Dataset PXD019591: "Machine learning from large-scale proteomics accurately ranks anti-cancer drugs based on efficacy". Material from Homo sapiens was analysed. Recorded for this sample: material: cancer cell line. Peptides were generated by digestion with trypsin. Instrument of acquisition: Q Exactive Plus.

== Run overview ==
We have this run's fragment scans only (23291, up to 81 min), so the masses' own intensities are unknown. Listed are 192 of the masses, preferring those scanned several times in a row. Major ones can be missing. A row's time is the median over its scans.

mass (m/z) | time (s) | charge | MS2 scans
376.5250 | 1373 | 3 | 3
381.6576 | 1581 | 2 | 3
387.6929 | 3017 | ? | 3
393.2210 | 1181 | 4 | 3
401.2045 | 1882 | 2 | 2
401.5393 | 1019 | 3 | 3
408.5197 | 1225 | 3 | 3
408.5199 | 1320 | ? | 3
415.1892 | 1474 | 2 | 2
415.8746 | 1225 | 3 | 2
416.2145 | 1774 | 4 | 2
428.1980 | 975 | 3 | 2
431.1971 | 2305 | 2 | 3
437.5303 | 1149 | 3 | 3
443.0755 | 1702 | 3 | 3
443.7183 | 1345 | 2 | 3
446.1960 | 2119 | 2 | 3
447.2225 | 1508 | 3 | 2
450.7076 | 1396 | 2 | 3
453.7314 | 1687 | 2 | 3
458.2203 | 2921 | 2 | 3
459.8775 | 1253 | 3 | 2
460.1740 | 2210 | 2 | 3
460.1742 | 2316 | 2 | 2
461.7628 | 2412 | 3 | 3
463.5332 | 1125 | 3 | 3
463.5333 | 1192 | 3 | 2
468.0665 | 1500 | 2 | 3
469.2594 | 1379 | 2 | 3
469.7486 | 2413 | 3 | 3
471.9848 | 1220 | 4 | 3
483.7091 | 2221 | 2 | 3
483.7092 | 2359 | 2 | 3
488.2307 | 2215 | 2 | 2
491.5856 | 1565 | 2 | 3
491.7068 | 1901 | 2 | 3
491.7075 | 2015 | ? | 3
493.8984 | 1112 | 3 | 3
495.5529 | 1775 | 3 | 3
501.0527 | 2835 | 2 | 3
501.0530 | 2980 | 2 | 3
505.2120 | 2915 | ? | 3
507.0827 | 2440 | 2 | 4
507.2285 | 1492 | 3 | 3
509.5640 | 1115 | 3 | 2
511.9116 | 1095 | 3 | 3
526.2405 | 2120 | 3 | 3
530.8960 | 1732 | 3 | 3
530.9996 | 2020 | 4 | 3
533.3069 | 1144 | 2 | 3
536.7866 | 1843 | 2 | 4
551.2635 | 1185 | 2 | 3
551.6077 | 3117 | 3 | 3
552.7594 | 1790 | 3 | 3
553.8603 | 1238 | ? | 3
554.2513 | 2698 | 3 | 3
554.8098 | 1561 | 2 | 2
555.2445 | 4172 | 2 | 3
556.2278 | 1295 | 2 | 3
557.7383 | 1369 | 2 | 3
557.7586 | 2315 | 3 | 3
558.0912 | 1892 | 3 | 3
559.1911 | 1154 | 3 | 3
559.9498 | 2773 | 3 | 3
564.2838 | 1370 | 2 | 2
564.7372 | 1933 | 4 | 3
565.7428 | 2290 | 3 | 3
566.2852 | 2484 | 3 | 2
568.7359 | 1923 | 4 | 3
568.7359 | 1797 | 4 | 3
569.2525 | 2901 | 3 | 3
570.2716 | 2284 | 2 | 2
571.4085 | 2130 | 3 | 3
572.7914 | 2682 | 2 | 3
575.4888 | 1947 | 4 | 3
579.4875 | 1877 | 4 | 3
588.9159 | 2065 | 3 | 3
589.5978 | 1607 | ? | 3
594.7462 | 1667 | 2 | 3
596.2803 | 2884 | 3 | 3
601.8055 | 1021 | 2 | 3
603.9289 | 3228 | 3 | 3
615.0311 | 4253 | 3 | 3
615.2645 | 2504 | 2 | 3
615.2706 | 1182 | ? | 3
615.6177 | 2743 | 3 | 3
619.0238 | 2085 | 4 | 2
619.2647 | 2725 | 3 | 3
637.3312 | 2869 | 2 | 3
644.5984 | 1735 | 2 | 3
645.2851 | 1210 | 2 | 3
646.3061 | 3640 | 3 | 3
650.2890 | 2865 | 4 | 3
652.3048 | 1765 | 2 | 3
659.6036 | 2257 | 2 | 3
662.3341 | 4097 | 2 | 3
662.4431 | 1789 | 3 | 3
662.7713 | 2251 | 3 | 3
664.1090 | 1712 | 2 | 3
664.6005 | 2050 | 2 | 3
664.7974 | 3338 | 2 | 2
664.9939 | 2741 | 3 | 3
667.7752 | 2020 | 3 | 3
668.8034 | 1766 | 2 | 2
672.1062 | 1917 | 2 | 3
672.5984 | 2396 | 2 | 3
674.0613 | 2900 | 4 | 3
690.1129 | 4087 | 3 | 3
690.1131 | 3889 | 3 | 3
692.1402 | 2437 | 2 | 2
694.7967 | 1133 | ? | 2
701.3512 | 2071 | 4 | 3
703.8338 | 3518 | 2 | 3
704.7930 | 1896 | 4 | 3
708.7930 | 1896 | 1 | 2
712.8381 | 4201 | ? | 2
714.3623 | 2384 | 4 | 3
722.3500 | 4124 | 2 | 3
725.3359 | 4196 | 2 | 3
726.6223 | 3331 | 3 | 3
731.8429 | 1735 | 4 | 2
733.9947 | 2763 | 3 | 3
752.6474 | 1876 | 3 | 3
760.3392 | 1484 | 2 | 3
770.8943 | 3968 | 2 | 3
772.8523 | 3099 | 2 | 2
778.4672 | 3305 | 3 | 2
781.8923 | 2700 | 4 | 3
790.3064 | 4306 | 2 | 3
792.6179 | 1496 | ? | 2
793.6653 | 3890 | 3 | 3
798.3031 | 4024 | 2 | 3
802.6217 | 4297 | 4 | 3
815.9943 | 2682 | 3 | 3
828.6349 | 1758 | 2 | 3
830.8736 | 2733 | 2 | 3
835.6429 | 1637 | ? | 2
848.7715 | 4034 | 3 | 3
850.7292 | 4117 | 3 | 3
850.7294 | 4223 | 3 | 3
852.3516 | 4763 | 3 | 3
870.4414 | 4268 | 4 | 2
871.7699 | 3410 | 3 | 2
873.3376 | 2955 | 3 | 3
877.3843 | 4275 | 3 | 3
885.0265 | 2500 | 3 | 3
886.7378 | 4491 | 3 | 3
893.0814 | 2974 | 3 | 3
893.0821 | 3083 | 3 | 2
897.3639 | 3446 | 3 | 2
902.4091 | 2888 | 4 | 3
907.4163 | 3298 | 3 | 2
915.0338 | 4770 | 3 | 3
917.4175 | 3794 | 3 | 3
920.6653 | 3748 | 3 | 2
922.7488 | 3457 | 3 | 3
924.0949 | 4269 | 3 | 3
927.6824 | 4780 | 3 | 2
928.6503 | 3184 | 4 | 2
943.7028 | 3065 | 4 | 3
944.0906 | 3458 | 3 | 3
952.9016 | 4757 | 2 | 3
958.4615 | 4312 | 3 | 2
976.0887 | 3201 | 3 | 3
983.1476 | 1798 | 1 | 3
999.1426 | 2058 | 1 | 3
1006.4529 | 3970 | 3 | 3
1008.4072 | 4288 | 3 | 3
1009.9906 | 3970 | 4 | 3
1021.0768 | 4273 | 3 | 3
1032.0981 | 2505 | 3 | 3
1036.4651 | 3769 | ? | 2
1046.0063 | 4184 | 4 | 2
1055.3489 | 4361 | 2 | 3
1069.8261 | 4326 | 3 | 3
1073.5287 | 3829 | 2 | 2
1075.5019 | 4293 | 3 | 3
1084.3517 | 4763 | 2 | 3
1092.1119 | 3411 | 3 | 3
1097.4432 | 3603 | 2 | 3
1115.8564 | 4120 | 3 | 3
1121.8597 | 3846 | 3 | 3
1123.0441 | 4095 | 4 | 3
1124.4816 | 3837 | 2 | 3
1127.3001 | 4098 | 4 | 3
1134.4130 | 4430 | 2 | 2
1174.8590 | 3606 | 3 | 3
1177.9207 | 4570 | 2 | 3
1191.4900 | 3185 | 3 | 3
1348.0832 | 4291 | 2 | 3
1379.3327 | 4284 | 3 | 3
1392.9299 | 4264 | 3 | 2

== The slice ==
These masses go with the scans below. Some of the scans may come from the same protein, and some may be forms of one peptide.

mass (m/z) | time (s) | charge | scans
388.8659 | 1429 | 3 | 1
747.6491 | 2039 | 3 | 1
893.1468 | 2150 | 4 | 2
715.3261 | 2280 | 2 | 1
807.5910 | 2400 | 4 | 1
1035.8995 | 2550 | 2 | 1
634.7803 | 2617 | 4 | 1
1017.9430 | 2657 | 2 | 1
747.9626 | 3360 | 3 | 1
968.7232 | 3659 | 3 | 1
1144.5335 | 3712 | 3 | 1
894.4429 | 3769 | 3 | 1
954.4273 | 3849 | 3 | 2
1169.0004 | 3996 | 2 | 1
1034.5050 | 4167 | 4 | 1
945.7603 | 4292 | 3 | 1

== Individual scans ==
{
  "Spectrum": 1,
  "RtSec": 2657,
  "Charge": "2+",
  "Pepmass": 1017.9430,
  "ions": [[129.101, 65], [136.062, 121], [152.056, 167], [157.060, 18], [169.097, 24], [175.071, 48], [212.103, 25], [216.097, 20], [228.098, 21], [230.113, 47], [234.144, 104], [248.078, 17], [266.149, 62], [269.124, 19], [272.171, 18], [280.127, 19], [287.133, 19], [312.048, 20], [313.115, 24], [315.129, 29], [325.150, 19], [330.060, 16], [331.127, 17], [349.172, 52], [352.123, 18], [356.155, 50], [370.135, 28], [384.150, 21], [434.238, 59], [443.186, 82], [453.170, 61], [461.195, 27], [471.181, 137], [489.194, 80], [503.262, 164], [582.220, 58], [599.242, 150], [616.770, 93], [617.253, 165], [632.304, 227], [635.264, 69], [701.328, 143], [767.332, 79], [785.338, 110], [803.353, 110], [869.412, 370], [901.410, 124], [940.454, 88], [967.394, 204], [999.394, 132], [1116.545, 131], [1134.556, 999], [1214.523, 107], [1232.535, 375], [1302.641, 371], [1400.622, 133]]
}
Interpreted peaks:
y11-H3PO4: 1134.556
y11: 1232.535
y13-H3PO4: 1302.641
y8-H3PO4: 869.412
y5: 632.304
y8: 967.394
b7-H2O: 617.253
y6-H3PO4: 701.328
y13: 1400.622
b9-H2O: 785.338
b9: 803.353
y11-H2O: 1214.523
y2: 234.144
y11(2+): 616.770
y9-H3PO4: 940.454
b6-H2O: 489.194
b7: 635.264
y1-H2O: 129.101
int PAP: 266.149
int PAPPA: 434.238
y3: 349.172
b2: 175.071
int TQ: 230.113
int TQ-H2O: 212.103
int PA: 169.097
int GTQ-H2O: 269.124
int GTQ: 287.133
b2-H2O: 157.060
b4-H2O: 331.127
Likeliest peptide: SSSSGTQPAPPAPAS(ph)PWDSK [0.90]
From: Splicing factor, arginine/serine-rich 19 (SCAF1, Q9H7N4)

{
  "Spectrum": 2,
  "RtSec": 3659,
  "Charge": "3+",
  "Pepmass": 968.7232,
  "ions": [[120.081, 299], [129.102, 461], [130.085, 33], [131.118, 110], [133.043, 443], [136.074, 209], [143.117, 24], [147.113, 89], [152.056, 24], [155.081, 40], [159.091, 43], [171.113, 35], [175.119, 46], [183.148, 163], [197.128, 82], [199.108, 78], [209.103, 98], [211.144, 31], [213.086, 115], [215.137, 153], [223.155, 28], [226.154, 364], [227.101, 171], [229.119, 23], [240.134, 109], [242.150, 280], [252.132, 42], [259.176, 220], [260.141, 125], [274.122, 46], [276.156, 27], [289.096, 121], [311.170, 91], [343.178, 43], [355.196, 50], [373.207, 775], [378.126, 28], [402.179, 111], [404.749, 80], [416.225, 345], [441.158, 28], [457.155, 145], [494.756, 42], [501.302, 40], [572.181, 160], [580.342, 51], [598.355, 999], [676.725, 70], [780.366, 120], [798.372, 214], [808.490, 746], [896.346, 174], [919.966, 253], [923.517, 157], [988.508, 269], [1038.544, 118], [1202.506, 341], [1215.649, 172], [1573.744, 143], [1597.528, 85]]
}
Interpreted peaks:
y5: 598.355
y3: 373.207
y7: 808.490
y1-H2O: 129.102
imm(C(cam)): 133.043
int PK: 226.154
imm(F): 120.081
b3: 242.150
int PE: 227.101
int PI-CO: 183.148
int PDEDD: 572.181
y8: 923.517
int PDED: 457.155
y14-H3PO4: 1573.744
y9: 1038.544
int PD: 213.086
b4: 402.179
y1: 147.113
y7(2+): 404.749
int PE-CO: 199.108
y5-H2O: 580.342
y3-H2O: 355.196
int LC(cam): 274.122
y4: 501.302
int GL: 171.113
y1-NH3: 130.085
int PI: 211.144
int FDD: 378.126
y2: 276.156
int GL-CO: 143.117
Likeliest peptide: AGLC(cam)PDEDDMEGDS(ph)FFDDPIPKPEK [0.90]
From: Centrosomal protein 43 (CEP43, O95684)

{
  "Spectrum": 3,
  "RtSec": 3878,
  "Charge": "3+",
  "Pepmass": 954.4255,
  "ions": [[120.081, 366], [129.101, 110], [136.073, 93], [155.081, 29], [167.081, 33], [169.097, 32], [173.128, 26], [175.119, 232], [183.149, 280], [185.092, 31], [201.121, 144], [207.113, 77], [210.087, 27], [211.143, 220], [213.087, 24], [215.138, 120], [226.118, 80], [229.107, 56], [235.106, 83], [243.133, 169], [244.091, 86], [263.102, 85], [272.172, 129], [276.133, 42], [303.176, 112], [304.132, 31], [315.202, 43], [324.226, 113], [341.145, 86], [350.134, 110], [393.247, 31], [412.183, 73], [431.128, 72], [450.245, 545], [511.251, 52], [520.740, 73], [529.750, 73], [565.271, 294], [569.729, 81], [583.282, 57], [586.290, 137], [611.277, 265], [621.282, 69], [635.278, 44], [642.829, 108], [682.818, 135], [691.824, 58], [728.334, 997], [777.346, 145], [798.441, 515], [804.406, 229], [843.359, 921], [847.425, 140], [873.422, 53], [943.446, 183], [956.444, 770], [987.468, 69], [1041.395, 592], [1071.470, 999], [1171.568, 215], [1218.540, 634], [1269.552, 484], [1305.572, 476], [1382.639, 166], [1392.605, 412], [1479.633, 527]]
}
Interpreted peaks:
y8: 1071.470
y5: 728.334
y6: 843.359
y7: 956.444
y9: 1218.540
b10-H2O: 1041.395
y3: 450.245
y12: 1479.633
b12: 1269.552
y10: 1305.572
y11: 1392.605
imm(F): 120.081
y4: 565.271
int PL-CO: 183.149
b6: 611.277
y1: 175.119
int PL: 211.143
b12-H3PO4: 1171.568
b13: 1382.639
b8-H3PO4: 777.346
int VT: 201.121
b12-H3PO4(2+): 586.290
b13-H2O(2+): 682.818
int PLL: 324.226
y2: 303.176
int SFD: 350.134
b13-H3PO4(2+): 642.829
int FD: 263.102
int SF: 235.106
b11-H2O(2+): 569.729
b3-H2O: 226.118
int SF-CO: 207.113
b11-H3PO4(2+): 529.750
b13(2+): 691.824
a6: 583.282
b12(2+): 635.278
int FQ: 276.133
int PS-H2O: 167.081
int PS: 185.092
int VT-CO: 173.128
Likeliest peptide: GSVTEHPS(ph)PSPLLSSSFDLDYDFQR [0.85] or GSVTEHPSPS(ph)PLLSSSFDLDYDFQR [0.15]
Too few site-determining ions to place the modification firmly.
From: Heterogeneous nuclear ribonucleoproteins C1/C2 (HNRNPC, P07910)

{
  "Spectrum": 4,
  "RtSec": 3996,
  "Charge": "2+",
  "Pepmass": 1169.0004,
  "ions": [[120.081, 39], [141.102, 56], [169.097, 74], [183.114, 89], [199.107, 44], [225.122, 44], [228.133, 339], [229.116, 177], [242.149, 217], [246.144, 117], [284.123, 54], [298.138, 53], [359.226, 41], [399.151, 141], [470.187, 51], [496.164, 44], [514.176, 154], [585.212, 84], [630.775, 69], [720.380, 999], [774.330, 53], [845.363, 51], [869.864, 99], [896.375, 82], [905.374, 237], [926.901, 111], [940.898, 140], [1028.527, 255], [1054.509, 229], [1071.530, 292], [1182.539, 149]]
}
Interpreted peaks:
y2-H2O: 228.133
b18-H3PO4(2+): 905.374
int GAL: 242.149
y2-NH3: 229.116
int PEGDD: 514.176
b11: 1182.539
int PEGD: 399.151
b19-H3PO4(2+): 940.898
y2: 246.144
b6: 585.212
b2: 169.097
a2: 141.102
int PEG: 284.123
b3: 298.138
b8: 845.363
b5: 470.187
y3: 359.226
imm(F): 120.081
Likeliest peptide: APEGDDFLSLHAES(ph)DGEGALQV [0.75] or APEGDDFLS(ph)LHAESDGEGALQV [0.15]
Too few site-determining ions to place the modification firmly.
From: Splicing factor, arginine/serine-rich 19 (SCAF1, Q9H7N4)

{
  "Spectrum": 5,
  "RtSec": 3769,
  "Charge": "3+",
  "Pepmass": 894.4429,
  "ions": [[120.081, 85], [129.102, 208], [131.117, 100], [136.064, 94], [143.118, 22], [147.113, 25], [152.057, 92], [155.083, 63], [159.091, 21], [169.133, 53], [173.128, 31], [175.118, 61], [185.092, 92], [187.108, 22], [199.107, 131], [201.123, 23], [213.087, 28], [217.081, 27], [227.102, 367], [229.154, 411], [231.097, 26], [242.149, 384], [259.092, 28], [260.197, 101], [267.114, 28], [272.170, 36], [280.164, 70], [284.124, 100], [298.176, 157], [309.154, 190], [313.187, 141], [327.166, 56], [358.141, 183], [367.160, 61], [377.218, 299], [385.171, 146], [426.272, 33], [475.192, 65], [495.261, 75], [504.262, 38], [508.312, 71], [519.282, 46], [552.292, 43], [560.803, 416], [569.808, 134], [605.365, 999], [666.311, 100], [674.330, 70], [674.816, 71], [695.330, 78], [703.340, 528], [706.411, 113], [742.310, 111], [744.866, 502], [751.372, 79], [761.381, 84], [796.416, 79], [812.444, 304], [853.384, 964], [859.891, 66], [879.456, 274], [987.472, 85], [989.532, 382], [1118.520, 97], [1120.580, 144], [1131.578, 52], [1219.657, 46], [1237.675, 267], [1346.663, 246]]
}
Interpreted peaks:
y6-H3PO4: 605.365
y6: 703.340
b10-H2O(2+): 560.803
y2: 229.154
b2: 242.149
y10-H3PO4: 989.532
int EP: 227.102
b7: 812.444
b11: 1237.675
y13-H3PO4: 1346.663
int PQT-H2O: 309.154
int PEM: 358.141
y3-H3PO4: 298.176
int PGET: 385.171
b3: 313.187
b10(2+): 569.808
int TP: 199.107
y7-H3PO4: 706.411
int PGE: 284.124
y5-H3PO4: 508.312
int PPLS(ph): 475.192
int PG: 155.083
int PQT: 327.166
b9(2+): 519.282
b11-H2O: 1219.657
b4: 426.272
int TV-CO: 173.128
int ET-H2O: 213.087
int EE: 259.092
int ET: 231.097
int TV: 201.123
Likeliest peptide: LQALKEEPQTVPEMPGETPPLS(ph)PI [0.99]
From: Transcription factor Jun (JUN, P05412)

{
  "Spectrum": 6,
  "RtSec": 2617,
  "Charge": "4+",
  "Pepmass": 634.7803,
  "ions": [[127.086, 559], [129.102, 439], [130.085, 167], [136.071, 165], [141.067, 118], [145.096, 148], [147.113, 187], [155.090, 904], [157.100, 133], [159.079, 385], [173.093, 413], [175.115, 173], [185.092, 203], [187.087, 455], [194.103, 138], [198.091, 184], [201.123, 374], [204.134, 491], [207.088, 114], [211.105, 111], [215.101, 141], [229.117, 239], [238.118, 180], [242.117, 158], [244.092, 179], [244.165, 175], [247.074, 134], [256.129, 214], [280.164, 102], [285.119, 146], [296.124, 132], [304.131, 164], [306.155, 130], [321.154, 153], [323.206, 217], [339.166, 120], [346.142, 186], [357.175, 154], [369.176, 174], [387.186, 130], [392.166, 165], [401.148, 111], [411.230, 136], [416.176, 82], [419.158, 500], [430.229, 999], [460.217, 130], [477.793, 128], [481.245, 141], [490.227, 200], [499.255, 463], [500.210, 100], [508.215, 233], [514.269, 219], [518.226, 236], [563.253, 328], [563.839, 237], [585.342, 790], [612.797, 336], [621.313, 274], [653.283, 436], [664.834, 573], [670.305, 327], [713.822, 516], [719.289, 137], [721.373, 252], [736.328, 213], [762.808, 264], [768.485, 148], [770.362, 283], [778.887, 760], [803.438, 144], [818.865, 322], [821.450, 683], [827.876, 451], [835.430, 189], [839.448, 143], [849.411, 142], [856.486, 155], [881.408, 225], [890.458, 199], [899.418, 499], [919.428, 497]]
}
Interpreted peaks:
y4: 430.229
y8-H3PO4: 821.450
a2: 127.086
y13-H3PO4(2+): 713.822
y8: 919.428
y2: 204.134
y5-H3PO4: 499.255
y15-H3PO4(2+): 827.876
y1-H2O: 129.102
b8-H2O: 653.283
y11-H3PO4(2+): 612.797
y10-H3PO4(2+): 563.253
y12-H3PO4(2+): 670.305
y14-H3PO4(2+): 770.362
y13(2+): 762.808
int PPK: 323.206
b3: 256.129
y1: 147.113
b3-H2O: 238.118
int GEG: 244.092
y1-NH3: 130.085
b4: 357.175
y12(2+): 719.289
y8-H3PO4(2+): 411.230
y8(2+): 460.217
b4-H2O: 339.166
Likeliest peptide: GPTTGEGALDLSDVHS(ph)PPKS(ph)PEGK [0.99]
From: Centrosomal protein 43 (CEP43, O95684)

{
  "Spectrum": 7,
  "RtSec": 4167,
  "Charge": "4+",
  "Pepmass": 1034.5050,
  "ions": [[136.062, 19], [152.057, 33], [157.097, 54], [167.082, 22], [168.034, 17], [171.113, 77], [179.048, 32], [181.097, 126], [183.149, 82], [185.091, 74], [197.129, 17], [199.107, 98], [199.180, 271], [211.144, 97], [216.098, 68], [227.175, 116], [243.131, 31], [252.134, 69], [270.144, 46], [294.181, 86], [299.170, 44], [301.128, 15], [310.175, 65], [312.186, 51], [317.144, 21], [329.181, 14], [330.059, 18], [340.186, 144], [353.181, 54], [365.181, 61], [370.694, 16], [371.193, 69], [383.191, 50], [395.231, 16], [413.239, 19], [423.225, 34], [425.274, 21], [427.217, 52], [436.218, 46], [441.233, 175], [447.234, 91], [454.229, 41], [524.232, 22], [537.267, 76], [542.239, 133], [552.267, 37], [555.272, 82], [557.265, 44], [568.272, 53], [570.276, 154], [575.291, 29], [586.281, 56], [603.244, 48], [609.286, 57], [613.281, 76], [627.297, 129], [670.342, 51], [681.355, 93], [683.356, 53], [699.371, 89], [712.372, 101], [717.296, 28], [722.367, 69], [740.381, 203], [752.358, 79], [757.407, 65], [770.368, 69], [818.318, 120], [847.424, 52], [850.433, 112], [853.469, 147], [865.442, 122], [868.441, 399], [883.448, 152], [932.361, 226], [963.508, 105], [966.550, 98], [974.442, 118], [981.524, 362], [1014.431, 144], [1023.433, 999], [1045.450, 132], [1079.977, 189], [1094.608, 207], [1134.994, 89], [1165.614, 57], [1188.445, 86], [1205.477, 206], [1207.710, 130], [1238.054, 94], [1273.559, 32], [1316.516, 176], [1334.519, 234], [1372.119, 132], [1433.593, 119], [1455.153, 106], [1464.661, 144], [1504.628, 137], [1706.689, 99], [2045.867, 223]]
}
Interpreted peaks:
y16(2+): 1023.433
a2: 199.180
y9: 1334.519
y6: 932.361
y16: 2045.867
b10: 1094.608
y8: 1205.477
y17(2+): 1079.977
y9-H2O: 1316.516
int PTLE: 441.233
int PTLEE: 570.276
b8: 853.469
y25(2+): 1464.661
y16-H2O(2+): 1014.431
int PLE: 340.186
y11: 1504.628
y7: 1045.450
int PTLEEG: 627.297
int PT-H2O: 181.097
y5: 818.318
y10: 1433.593
b2: 227.175
y13: 1706.689
b9: 966.550
int PT: 199.107
int IP: 211.144
y20(2+): 1238.054
y3: 447.234
y18-H2O(2+): 1134.994
y8-NH3: 1188.445
int IP-CO: 183.149
int PSPTAT: 555.272
int GL: 171.113
int PLESDA: 613.281
int PS: 185.091
int PTA-H2O: 252.134
int PTAT: 371.193
int SQ: 216.098
y2: 310.175
int PTATSQ: 586.281
int PS-CO: 157.097
int PLES: 427.217
int PSPT: 383.191
y8(2+): 603.244
int PTA: 270.144
int GLQ: 299.170
int PSPTA: 454.229
y21(2+): 1273.559
y4: 575.291
y10(2+): 717.296
int PS-H2O: 167.082
b4: 425.274
int TSQ: 317.144
int LPSP: 395.231
int HY: 301.128
int SQL: 329.181
Likeliest peptide: IIPTLEEGLQLPSPTATSQLPLESDAVEC(cam)LNY(ph)QHYK [0.99]
From: Heterogeneous nuclear ribonucleoprotein K (HNRNPK, P61978)

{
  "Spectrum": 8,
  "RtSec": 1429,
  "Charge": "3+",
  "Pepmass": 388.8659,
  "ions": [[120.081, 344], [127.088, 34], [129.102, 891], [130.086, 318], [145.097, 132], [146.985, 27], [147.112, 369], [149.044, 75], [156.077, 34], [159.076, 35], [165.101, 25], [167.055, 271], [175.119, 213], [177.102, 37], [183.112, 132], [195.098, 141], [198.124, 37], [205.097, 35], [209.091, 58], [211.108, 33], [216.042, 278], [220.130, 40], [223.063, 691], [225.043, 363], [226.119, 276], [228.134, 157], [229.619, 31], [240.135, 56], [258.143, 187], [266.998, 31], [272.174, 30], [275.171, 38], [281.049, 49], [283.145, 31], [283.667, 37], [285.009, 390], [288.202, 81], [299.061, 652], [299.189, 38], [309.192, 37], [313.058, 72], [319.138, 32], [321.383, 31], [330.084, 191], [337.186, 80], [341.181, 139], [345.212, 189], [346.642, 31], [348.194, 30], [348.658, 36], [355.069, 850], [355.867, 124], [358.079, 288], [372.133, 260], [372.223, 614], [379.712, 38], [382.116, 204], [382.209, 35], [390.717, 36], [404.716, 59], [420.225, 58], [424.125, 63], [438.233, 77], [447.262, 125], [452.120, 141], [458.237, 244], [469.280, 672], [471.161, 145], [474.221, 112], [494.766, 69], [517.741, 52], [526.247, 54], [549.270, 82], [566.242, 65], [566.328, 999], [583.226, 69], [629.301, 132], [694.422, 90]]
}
Interpreted peaks:
y5: 566.328
y1-H2O: 129.102
y4: 469.280
y3: 372.223
y1: 147.112
y1-NH3: 130.086
imm(Y(ph)): 216.042
y2-NH3: 258.143
b2: 228.134
b3: 471.161
y6: 694.422
int NY(ph)KP: 583.226
int PPPQ: 420.225
y8(2+): 526.247
y8-NH3(2+): 517.741
y2: 275.171
y5(2+): 283.667
b5(2+): 348.658
b2-NH3: 211.108
Likeliest peptide: LNY(ph)KPPPQK [0.99]
From: Rho GDP-dissociation inhibitor 2 (ARHGDIB, P52566)

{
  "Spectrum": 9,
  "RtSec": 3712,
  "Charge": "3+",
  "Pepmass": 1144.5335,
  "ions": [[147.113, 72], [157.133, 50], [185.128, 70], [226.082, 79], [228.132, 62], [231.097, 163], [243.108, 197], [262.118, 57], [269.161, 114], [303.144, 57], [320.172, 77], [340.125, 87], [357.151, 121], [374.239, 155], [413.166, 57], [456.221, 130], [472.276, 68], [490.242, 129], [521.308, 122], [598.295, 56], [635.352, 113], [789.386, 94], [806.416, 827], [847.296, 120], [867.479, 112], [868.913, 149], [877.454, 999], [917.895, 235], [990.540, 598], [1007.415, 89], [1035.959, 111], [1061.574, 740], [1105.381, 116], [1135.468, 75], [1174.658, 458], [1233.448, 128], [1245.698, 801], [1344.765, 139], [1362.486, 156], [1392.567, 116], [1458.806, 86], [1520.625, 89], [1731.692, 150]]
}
Interpreted peaks:
y8: 877.454
y7: 806.416
y12: 1245.698
y10: 1061.574
y9: 990.540
y11: 1174.658
int NQ: 243.108
b11: 1362.486
y3: 374.239
b16: 1731.692
y13: 1344.765
int NQNV: 456.221
b4-H3PO4: 490.242
b10: 1233.448
y4: 521.308
int NQN: 357.151
b7: 847.296
b13-H3PO4: 1392.567
b9: 1105.381
y5: 635.352
y7-NH3: 789.386
b15-H3PO4: 1520.625
b9-H3PO4: 1007.415
y14: 1458.806
b2: 320.172
b10-H3PO4: 1135.468
y1: 147.113
int AI: 185.128
int IN: 228.132
b2-NH3: 303.144
int NF: 262.118
int AI-CO: 157.133
Likeliest peptide: YRTS(ph)GSDEEQEGAGAINQNVALAIAGNNFNLK [0.50] or YRT(ph)SGSDEEQEGAGAINQNVALAIAGNNFNLK [0.30] or YRTSGS(ph)DEEQEGAGAINQNVALAIAGNNFNLK [0.20]
Too few site-determining ions to place the modification firmly.
From: Dedicator of cytokinesis protein 8 (DOCK8, Q8NF50)

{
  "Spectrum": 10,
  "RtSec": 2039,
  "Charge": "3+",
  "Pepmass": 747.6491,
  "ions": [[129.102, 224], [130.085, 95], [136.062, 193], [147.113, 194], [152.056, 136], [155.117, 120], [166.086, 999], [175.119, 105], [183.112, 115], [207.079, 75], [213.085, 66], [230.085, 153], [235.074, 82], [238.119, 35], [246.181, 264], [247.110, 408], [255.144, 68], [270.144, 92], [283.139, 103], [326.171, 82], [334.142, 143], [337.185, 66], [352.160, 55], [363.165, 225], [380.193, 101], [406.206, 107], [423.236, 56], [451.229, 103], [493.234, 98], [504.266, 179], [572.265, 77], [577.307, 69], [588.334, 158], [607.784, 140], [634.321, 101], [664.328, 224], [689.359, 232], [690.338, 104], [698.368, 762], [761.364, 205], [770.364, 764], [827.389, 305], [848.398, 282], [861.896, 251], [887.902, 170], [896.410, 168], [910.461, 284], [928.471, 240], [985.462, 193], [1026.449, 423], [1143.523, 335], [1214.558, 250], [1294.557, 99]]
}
Interpreted peaks:
y15(2+): 770.364
b2: 247.110
y11: 1143.523
y16(2+): 827.389
y8: 848.398
y2: 246.181
y17-H3PO4(2+): 861.896
y12: 1214.558
y1-H2O: 129.102
y13(2+): 664.328
y7: 761.364
y1: 147.113
y9: 985.462
y4: 504.266
b3: 334.142
y12(2+): 607.784
b2-CH4SO: 183.112
y9(2+): 493.234
y1-NH3: 130.085
b3-CH4SO: 270.144
int M(ox)S: 235.074
int PDL: 326.171
y11(2+): 572.265
int M(ox)S-CO: 207.079
int PD: 213.085
Likeliest peptide: VM(ox)SSS(ph)NPDLAGTHSAADEEVK [0.70] or VM(ox)SS(ph)SNPDLAGTHSAADEEVK [0.20] or VM(ox)S(ph)SSNPDLAGTHSAADEEVK [0.05]
Too few site-determining ions to place the modification firmly.
From: Dedicator of cytokinesis protein 8 (DOCK8, Q8NF50)

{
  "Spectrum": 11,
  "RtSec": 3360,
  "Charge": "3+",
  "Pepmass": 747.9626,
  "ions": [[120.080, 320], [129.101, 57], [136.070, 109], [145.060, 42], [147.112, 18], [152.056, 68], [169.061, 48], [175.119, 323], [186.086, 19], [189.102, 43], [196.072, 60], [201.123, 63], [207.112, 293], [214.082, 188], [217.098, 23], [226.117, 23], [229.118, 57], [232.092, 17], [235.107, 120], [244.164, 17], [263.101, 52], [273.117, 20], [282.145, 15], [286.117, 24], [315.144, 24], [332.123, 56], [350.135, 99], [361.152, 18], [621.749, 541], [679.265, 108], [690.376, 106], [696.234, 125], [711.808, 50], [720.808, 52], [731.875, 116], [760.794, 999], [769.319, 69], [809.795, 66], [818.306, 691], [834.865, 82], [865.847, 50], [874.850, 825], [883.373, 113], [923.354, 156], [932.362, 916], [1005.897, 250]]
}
Interpreted peaks:
y10(2+): 760.794
y13(2+): 932.362
y12(2+): 874.850
y11(2+): 818.306
y8(2+): 621.749
y1: 175.119
imm(F): 120.080
int SF-CO: 207.112
y14(2+): 1005.897
b3-H2O: 214.082
y13-H2O(2+): 923.354
y4: 696.234
int SF: 235.107
y9(2+): 679.265
int SFD: 350.135
y11-NH3(2+): 809.795
int DL-CO: 201.123
int DL: 229.118
int SFD-H2O: 332.123
int FD: 263.101
y12-H2O(2+): 865.847
b2: 145.060
int SF-H2O: 217.098
y2-NH3: 273.117
b4-H2O: 361.152
b3: 232.092
Likeliest peptide: GSSFDLDYDFQRDYY(ph)DR [0.55] or GSSFDLDYDFQRDY(ph)YDR [0.45]
Too few site-determining ions to place the modification firmly.
From: a variant or close relative of Heterogeneous nuclear ribonucleoproteins C1/C2 (HNRNPC, P07910)

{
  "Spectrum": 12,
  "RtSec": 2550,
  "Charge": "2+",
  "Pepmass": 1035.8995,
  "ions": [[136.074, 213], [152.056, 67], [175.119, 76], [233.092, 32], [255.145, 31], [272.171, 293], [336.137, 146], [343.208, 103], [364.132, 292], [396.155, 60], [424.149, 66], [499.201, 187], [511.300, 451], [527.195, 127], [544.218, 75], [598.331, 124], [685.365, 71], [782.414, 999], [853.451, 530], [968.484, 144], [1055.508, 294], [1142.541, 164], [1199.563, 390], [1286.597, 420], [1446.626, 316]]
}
Interpreted peaks:
y8: 782.414
y9: 853.451
y5: 511.300
y14: 1286.597
y13: 1199.563
y15: 1446.626
y11: 1055.508
y2: 272.171
b3-H3PO4: 364.132
imm(Y): 136.074
y12: 1142.541
y10: 968.484
b4-H3PO4: 527.195
y6: 598.331
y3: 343.208
y1: 175.119
y7: 685.365
y2-NH3: 255.145
Likeliest peptide: MS(ph)YYC(cam)SGSSDAPSSPAAPR [0.99]
From: Dedicator of cytokinesis protein 8 (DOCK8, Q8NF50)

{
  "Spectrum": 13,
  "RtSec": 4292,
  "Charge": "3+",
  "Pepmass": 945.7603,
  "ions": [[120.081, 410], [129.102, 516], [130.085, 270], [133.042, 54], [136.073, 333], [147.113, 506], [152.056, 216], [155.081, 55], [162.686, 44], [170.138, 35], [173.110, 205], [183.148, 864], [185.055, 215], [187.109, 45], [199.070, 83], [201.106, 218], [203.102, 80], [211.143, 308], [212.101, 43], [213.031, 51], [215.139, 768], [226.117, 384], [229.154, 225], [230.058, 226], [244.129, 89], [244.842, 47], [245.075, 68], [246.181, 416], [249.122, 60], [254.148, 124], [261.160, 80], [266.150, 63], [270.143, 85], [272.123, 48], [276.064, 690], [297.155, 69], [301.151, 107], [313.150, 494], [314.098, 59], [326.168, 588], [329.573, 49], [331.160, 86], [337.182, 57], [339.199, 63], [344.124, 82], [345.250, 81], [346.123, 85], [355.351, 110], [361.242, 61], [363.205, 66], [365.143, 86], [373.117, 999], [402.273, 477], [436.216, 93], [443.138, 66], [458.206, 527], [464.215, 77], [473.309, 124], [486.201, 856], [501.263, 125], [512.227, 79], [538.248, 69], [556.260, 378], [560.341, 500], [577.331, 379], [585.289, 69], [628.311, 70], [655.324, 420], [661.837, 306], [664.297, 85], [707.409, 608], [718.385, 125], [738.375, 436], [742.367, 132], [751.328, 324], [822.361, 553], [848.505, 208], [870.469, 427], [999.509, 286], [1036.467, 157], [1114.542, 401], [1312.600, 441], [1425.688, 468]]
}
Interpreted peaks:
b3: 373.117
int PI-CO: 183.148
b4: 486.201
b2: 276.064
y7: 707.409
int DPI: 326.168
a4: 458.206
y1-H2O: 129.102
y1: 147.113
y6: 560.341
y4: 402.273
b13: 1425.688
b12: 1312.600
y8: 870.469
int PLDTEV: 655.324
y2: 246.181
imm(F): 120.081
y10: 1114.542
int PLDTE: 556.260
imm(Y): 136.073
int PI: 211.143
y9: 999.509
y1-NH3: 130.085
y2-NH3: 229.154
y5: 473.309
int DTE: 346.123
y3: 345.250
int ED: 245.075
a1: 133.042
Likeliest peptide: C(cam)DPIPLDTEVTALS(ph)EDEYFSAGVVK [0.60] or C(cam)DPIPLDT(ph)EVTALSEDEYFSAGVVK [0.30] or C(cam)DPIPLDTEVT(ph)ALSEDEYFSAGVVK [0.05]
Too few site-determining ions to place the modification firmly.
From: TP53-binding protein 1 (TP53BP1, Q12888)

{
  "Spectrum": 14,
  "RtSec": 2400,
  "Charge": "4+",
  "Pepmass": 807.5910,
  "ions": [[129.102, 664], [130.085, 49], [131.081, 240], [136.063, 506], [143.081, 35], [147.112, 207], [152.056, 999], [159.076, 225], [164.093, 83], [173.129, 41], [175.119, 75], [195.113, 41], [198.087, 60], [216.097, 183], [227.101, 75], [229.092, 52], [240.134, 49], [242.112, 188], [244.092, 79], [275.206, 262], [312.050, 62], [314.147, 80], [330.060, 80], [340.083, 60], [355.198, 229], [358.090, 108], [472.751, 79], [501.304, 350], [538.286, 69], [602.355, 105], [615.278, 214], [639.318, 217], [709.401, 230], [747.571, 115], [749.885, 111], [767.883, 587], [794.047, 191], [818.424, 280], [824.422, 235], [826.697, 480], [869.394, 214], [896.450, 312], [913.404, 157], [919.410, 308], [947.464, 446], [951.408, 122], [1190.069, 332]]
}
Interpreted peaks:
y1-H2O: 129.102
y14(2+): 767.883
y8: 947.464
y4: 501.304
y17(2+): 896.450
y7: 818.424
y2: 275.206
a2: 131.081
y15(2+): 824.422
int PEK: 355.198
b2: 159.076
y11(2+): 639.318
y1: 147.112
b3-H2O: 242.112
y5: 602.355
y9(2+): 538.286
y1-NH3: 130.085
Likeliest peptide: ASTNNES(ph)S(ph)NHSFGSLGSLSDKESETPEKK [0.25] or ASTNNES(ph)SNHS(ph)FGSLGSLSDKESETPEKK [0.20] or ASTNNESS(ph)NHS(ph)FGSLGSLSDKESETPEKK [0.15] or AST(ph)NNES(ph)SNHSFGSLGSLSDKESETPEKK [0.10]
Too few site-determining ions to place the modification firmly.
From: Serine/threonine-protein kinase tousled-like 1 (TLK1, Q9UKI8), if the peptide is right

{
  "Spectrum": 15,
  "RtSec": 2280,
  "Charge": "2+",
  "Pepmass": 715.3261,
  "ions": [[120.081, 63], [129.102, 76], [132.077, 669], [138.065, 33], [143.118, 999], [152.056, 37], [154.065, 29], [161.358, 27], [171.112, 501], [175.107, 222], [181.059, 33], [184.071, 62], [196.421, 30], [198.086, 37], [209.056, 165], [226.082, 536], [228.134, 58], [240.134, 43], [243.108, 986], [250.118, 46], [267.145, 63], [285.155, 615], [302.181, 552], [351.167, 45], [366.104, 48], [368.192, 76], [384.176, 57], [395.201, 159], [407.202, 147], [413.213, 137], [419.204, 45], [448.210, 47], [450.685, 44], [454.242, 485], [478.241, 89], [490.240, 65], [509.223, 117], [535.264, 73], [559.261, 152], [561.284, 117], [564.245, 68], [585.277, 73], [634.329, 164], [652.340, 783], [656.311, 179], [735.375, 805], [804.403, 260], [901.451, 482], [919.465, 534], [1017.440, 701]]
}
Interpreted peaks:
a2: 143.118
int NQ: 243.108
y8-H3PO4: 735.375
y7: 652.340
y10: 1017.440
b3: 285.155
y10-H3PO4: 919.465
b2: 171.112
y5: 454.242
y2: 175.107
y7-H2O: 634.329
b4-H2O: 395.201
int PTHA: 407.202
b4: 413.213
y10(2+): 509.223
int PTHAA: 478.241
y8-H3PO4(2+): 368.192
int PTHAAG: 535.264
y11-H2O(2+): 564.245
b3-H2O: 267.145
y3-H2O: 228.134
int PST(ph): 366.104
Likeliest peptide: GLNQPST(ph)PTHAAGV [0.85]
From: Dual specificity mitogen-activated protein kinase kinase 1 (MAP2K1, Q02750)

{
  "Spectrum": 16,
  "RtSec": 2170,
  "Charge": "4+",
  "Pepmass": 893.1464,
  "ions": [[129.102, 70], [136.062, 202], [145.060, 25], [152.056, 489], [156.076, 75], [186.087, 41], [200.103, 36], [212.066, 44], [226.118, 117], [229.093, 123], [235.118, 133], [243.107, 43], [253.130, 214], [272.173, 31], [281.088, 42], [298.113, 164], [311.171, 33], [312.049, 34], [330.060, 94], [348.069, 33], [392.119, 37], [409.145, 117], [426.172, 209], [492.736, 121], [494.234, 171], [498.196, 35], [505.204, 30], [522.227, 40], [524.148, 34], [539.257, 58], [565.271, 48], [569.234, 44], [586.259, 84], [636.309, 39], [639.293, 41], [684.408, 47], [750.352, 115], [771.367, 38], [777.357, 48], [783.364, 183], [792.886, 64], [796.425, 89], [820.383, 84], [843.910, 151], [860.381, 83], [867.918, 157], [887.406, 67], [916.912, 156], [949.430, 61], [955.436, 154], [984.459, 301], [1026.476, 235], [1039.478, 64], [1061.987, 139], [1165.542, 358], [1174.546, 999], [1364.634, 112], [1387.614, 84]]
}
Interpreted peaks:
y24(2+): 1174.546
y24-H2O(2+): 1165.542
y10: 984.459
y21(2+): 1026.476
y2: 253.130
b4-H3PO4: 426.172
y24(3+): 783.364
y5: 494.234
b3-H3PO4: 298.113
y19(2+): 955.436
y22(2+): 1061.987
y2-H2O: 235.118
b2: 229.093
y10(2+): 492.736
int QP: 226.118
int S(ph)QI: 409.145
y8: 750.352
y14: 1387.614
y1: 156.076
y9: 887.406
b5-H3PO4: 539.257
y6: 565.271
b2-NH3: 212.066
int QN: 243.107
int GQ: 186.087
y7: 636.309
int QA: 200.103
b4: 524.148
int SG: 145.060
Likeliest peptide: NNS(ph)QIASGQNQPQAAAGSHQLSMGQPHNAAGPSPH [0.98]
From: Rho GTPase-activating protein 17 (ARHGAP17, Q68EM7)

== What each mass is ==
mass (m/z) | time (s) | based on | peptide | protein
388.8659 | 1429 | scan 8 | LNY(ph)KPPPQK | ARHGDIB
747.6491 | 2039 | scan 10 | VM(ox)SSS(ph)NPDLAGTHSAADEEVK (site uncertain) | DOCK8
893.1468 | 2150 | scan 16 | NNS(ph)QIASGQNQPQAAAGSHQLSMGQPHNAAGPSPH | ARHGAP17
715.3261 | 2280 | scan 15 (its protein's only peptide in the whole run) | GLNQPST(ph)PTHAAGV | MAP2K1 (rests on one peptide)
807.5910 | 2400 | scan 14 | ASTNNES(ph)S(ph)NHSFGSLGSLSDKESETPEKK (only a guess) | TLK1, if the peptide is right
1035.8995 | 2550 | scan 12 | MS(ph)YYC(cam)SGSSDAPSSPAAPR | DOCK8
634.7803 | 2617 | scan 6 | GPTTGEGALDLSDVHS(ph)PPKS(ph)PEGK | CEP43
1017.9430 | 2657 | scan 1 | SSSSGTQPAPPAPAS(ph)PWDSK | SCAF1
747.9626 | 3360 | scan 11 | GSSFDLDYDFQRDYY(ph)DR (site uncertain) | a variant or close relative of HNRNPC
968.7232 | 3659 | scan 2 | AGLC(cam)PDEDDMEGDS(ph)FFDDPIPKPEK | CEP43
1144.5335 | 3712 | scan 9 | YRTS(ph)GSDEEQEGAGAINQNVALAIAGNNFNLK (site uncertain) | DOCK8
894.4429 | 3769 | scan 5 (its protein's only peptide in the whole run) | LQALKEEPQTVPEMPGETPPLS(ph)PI | JUN (rests on one peptide)
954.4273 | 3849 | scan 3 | GSVTEHPS(ph)PSPLLSSSFDLDYDFQR (site uncertain) | HNRNPC
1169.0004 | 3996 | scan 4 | APEGDDFLSLHAES(ph)DGEGALQV (site uncertain) | SCAF1
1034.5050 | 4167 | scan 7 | IIPTLEEGLQLPSPTATSQLPLESDAVEC(cam)LNY(ph)QHYK | HNRNPK
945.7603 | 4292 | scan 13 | C(cam)DPIPLDTEVTALS(ph)EDEYFSAGVVK (site uncertain) | TP53BP1

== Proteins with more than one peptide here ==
- Scans 1 and 4: 2 peptides of Splicing factor, arginine/serine-rich 19 (SCAF1, Q9H7N4). These scans cover residues 440-461 and 534-553 of its 1312 residues.
- Scans 2 and 6: 2 peptides of Centrosomal protein 43 (CEP43, O95684). These scans cover residues 141-164 and 241-265 of its 399 residues.
- Scans 3 and 11: 2 peptides of Heterogeneous nuclear ribonucleoproteins C1/C2 (HNRNPC, P07910) or of its close relatives.
- Scans 9, 10 and 12: 3 peptides of Dedicator of cytokinesis protein 8 (DOCK8, Q8NF50). These scans cover residues 900-920, 935-953 and 1240-1271 of its 2099 residues.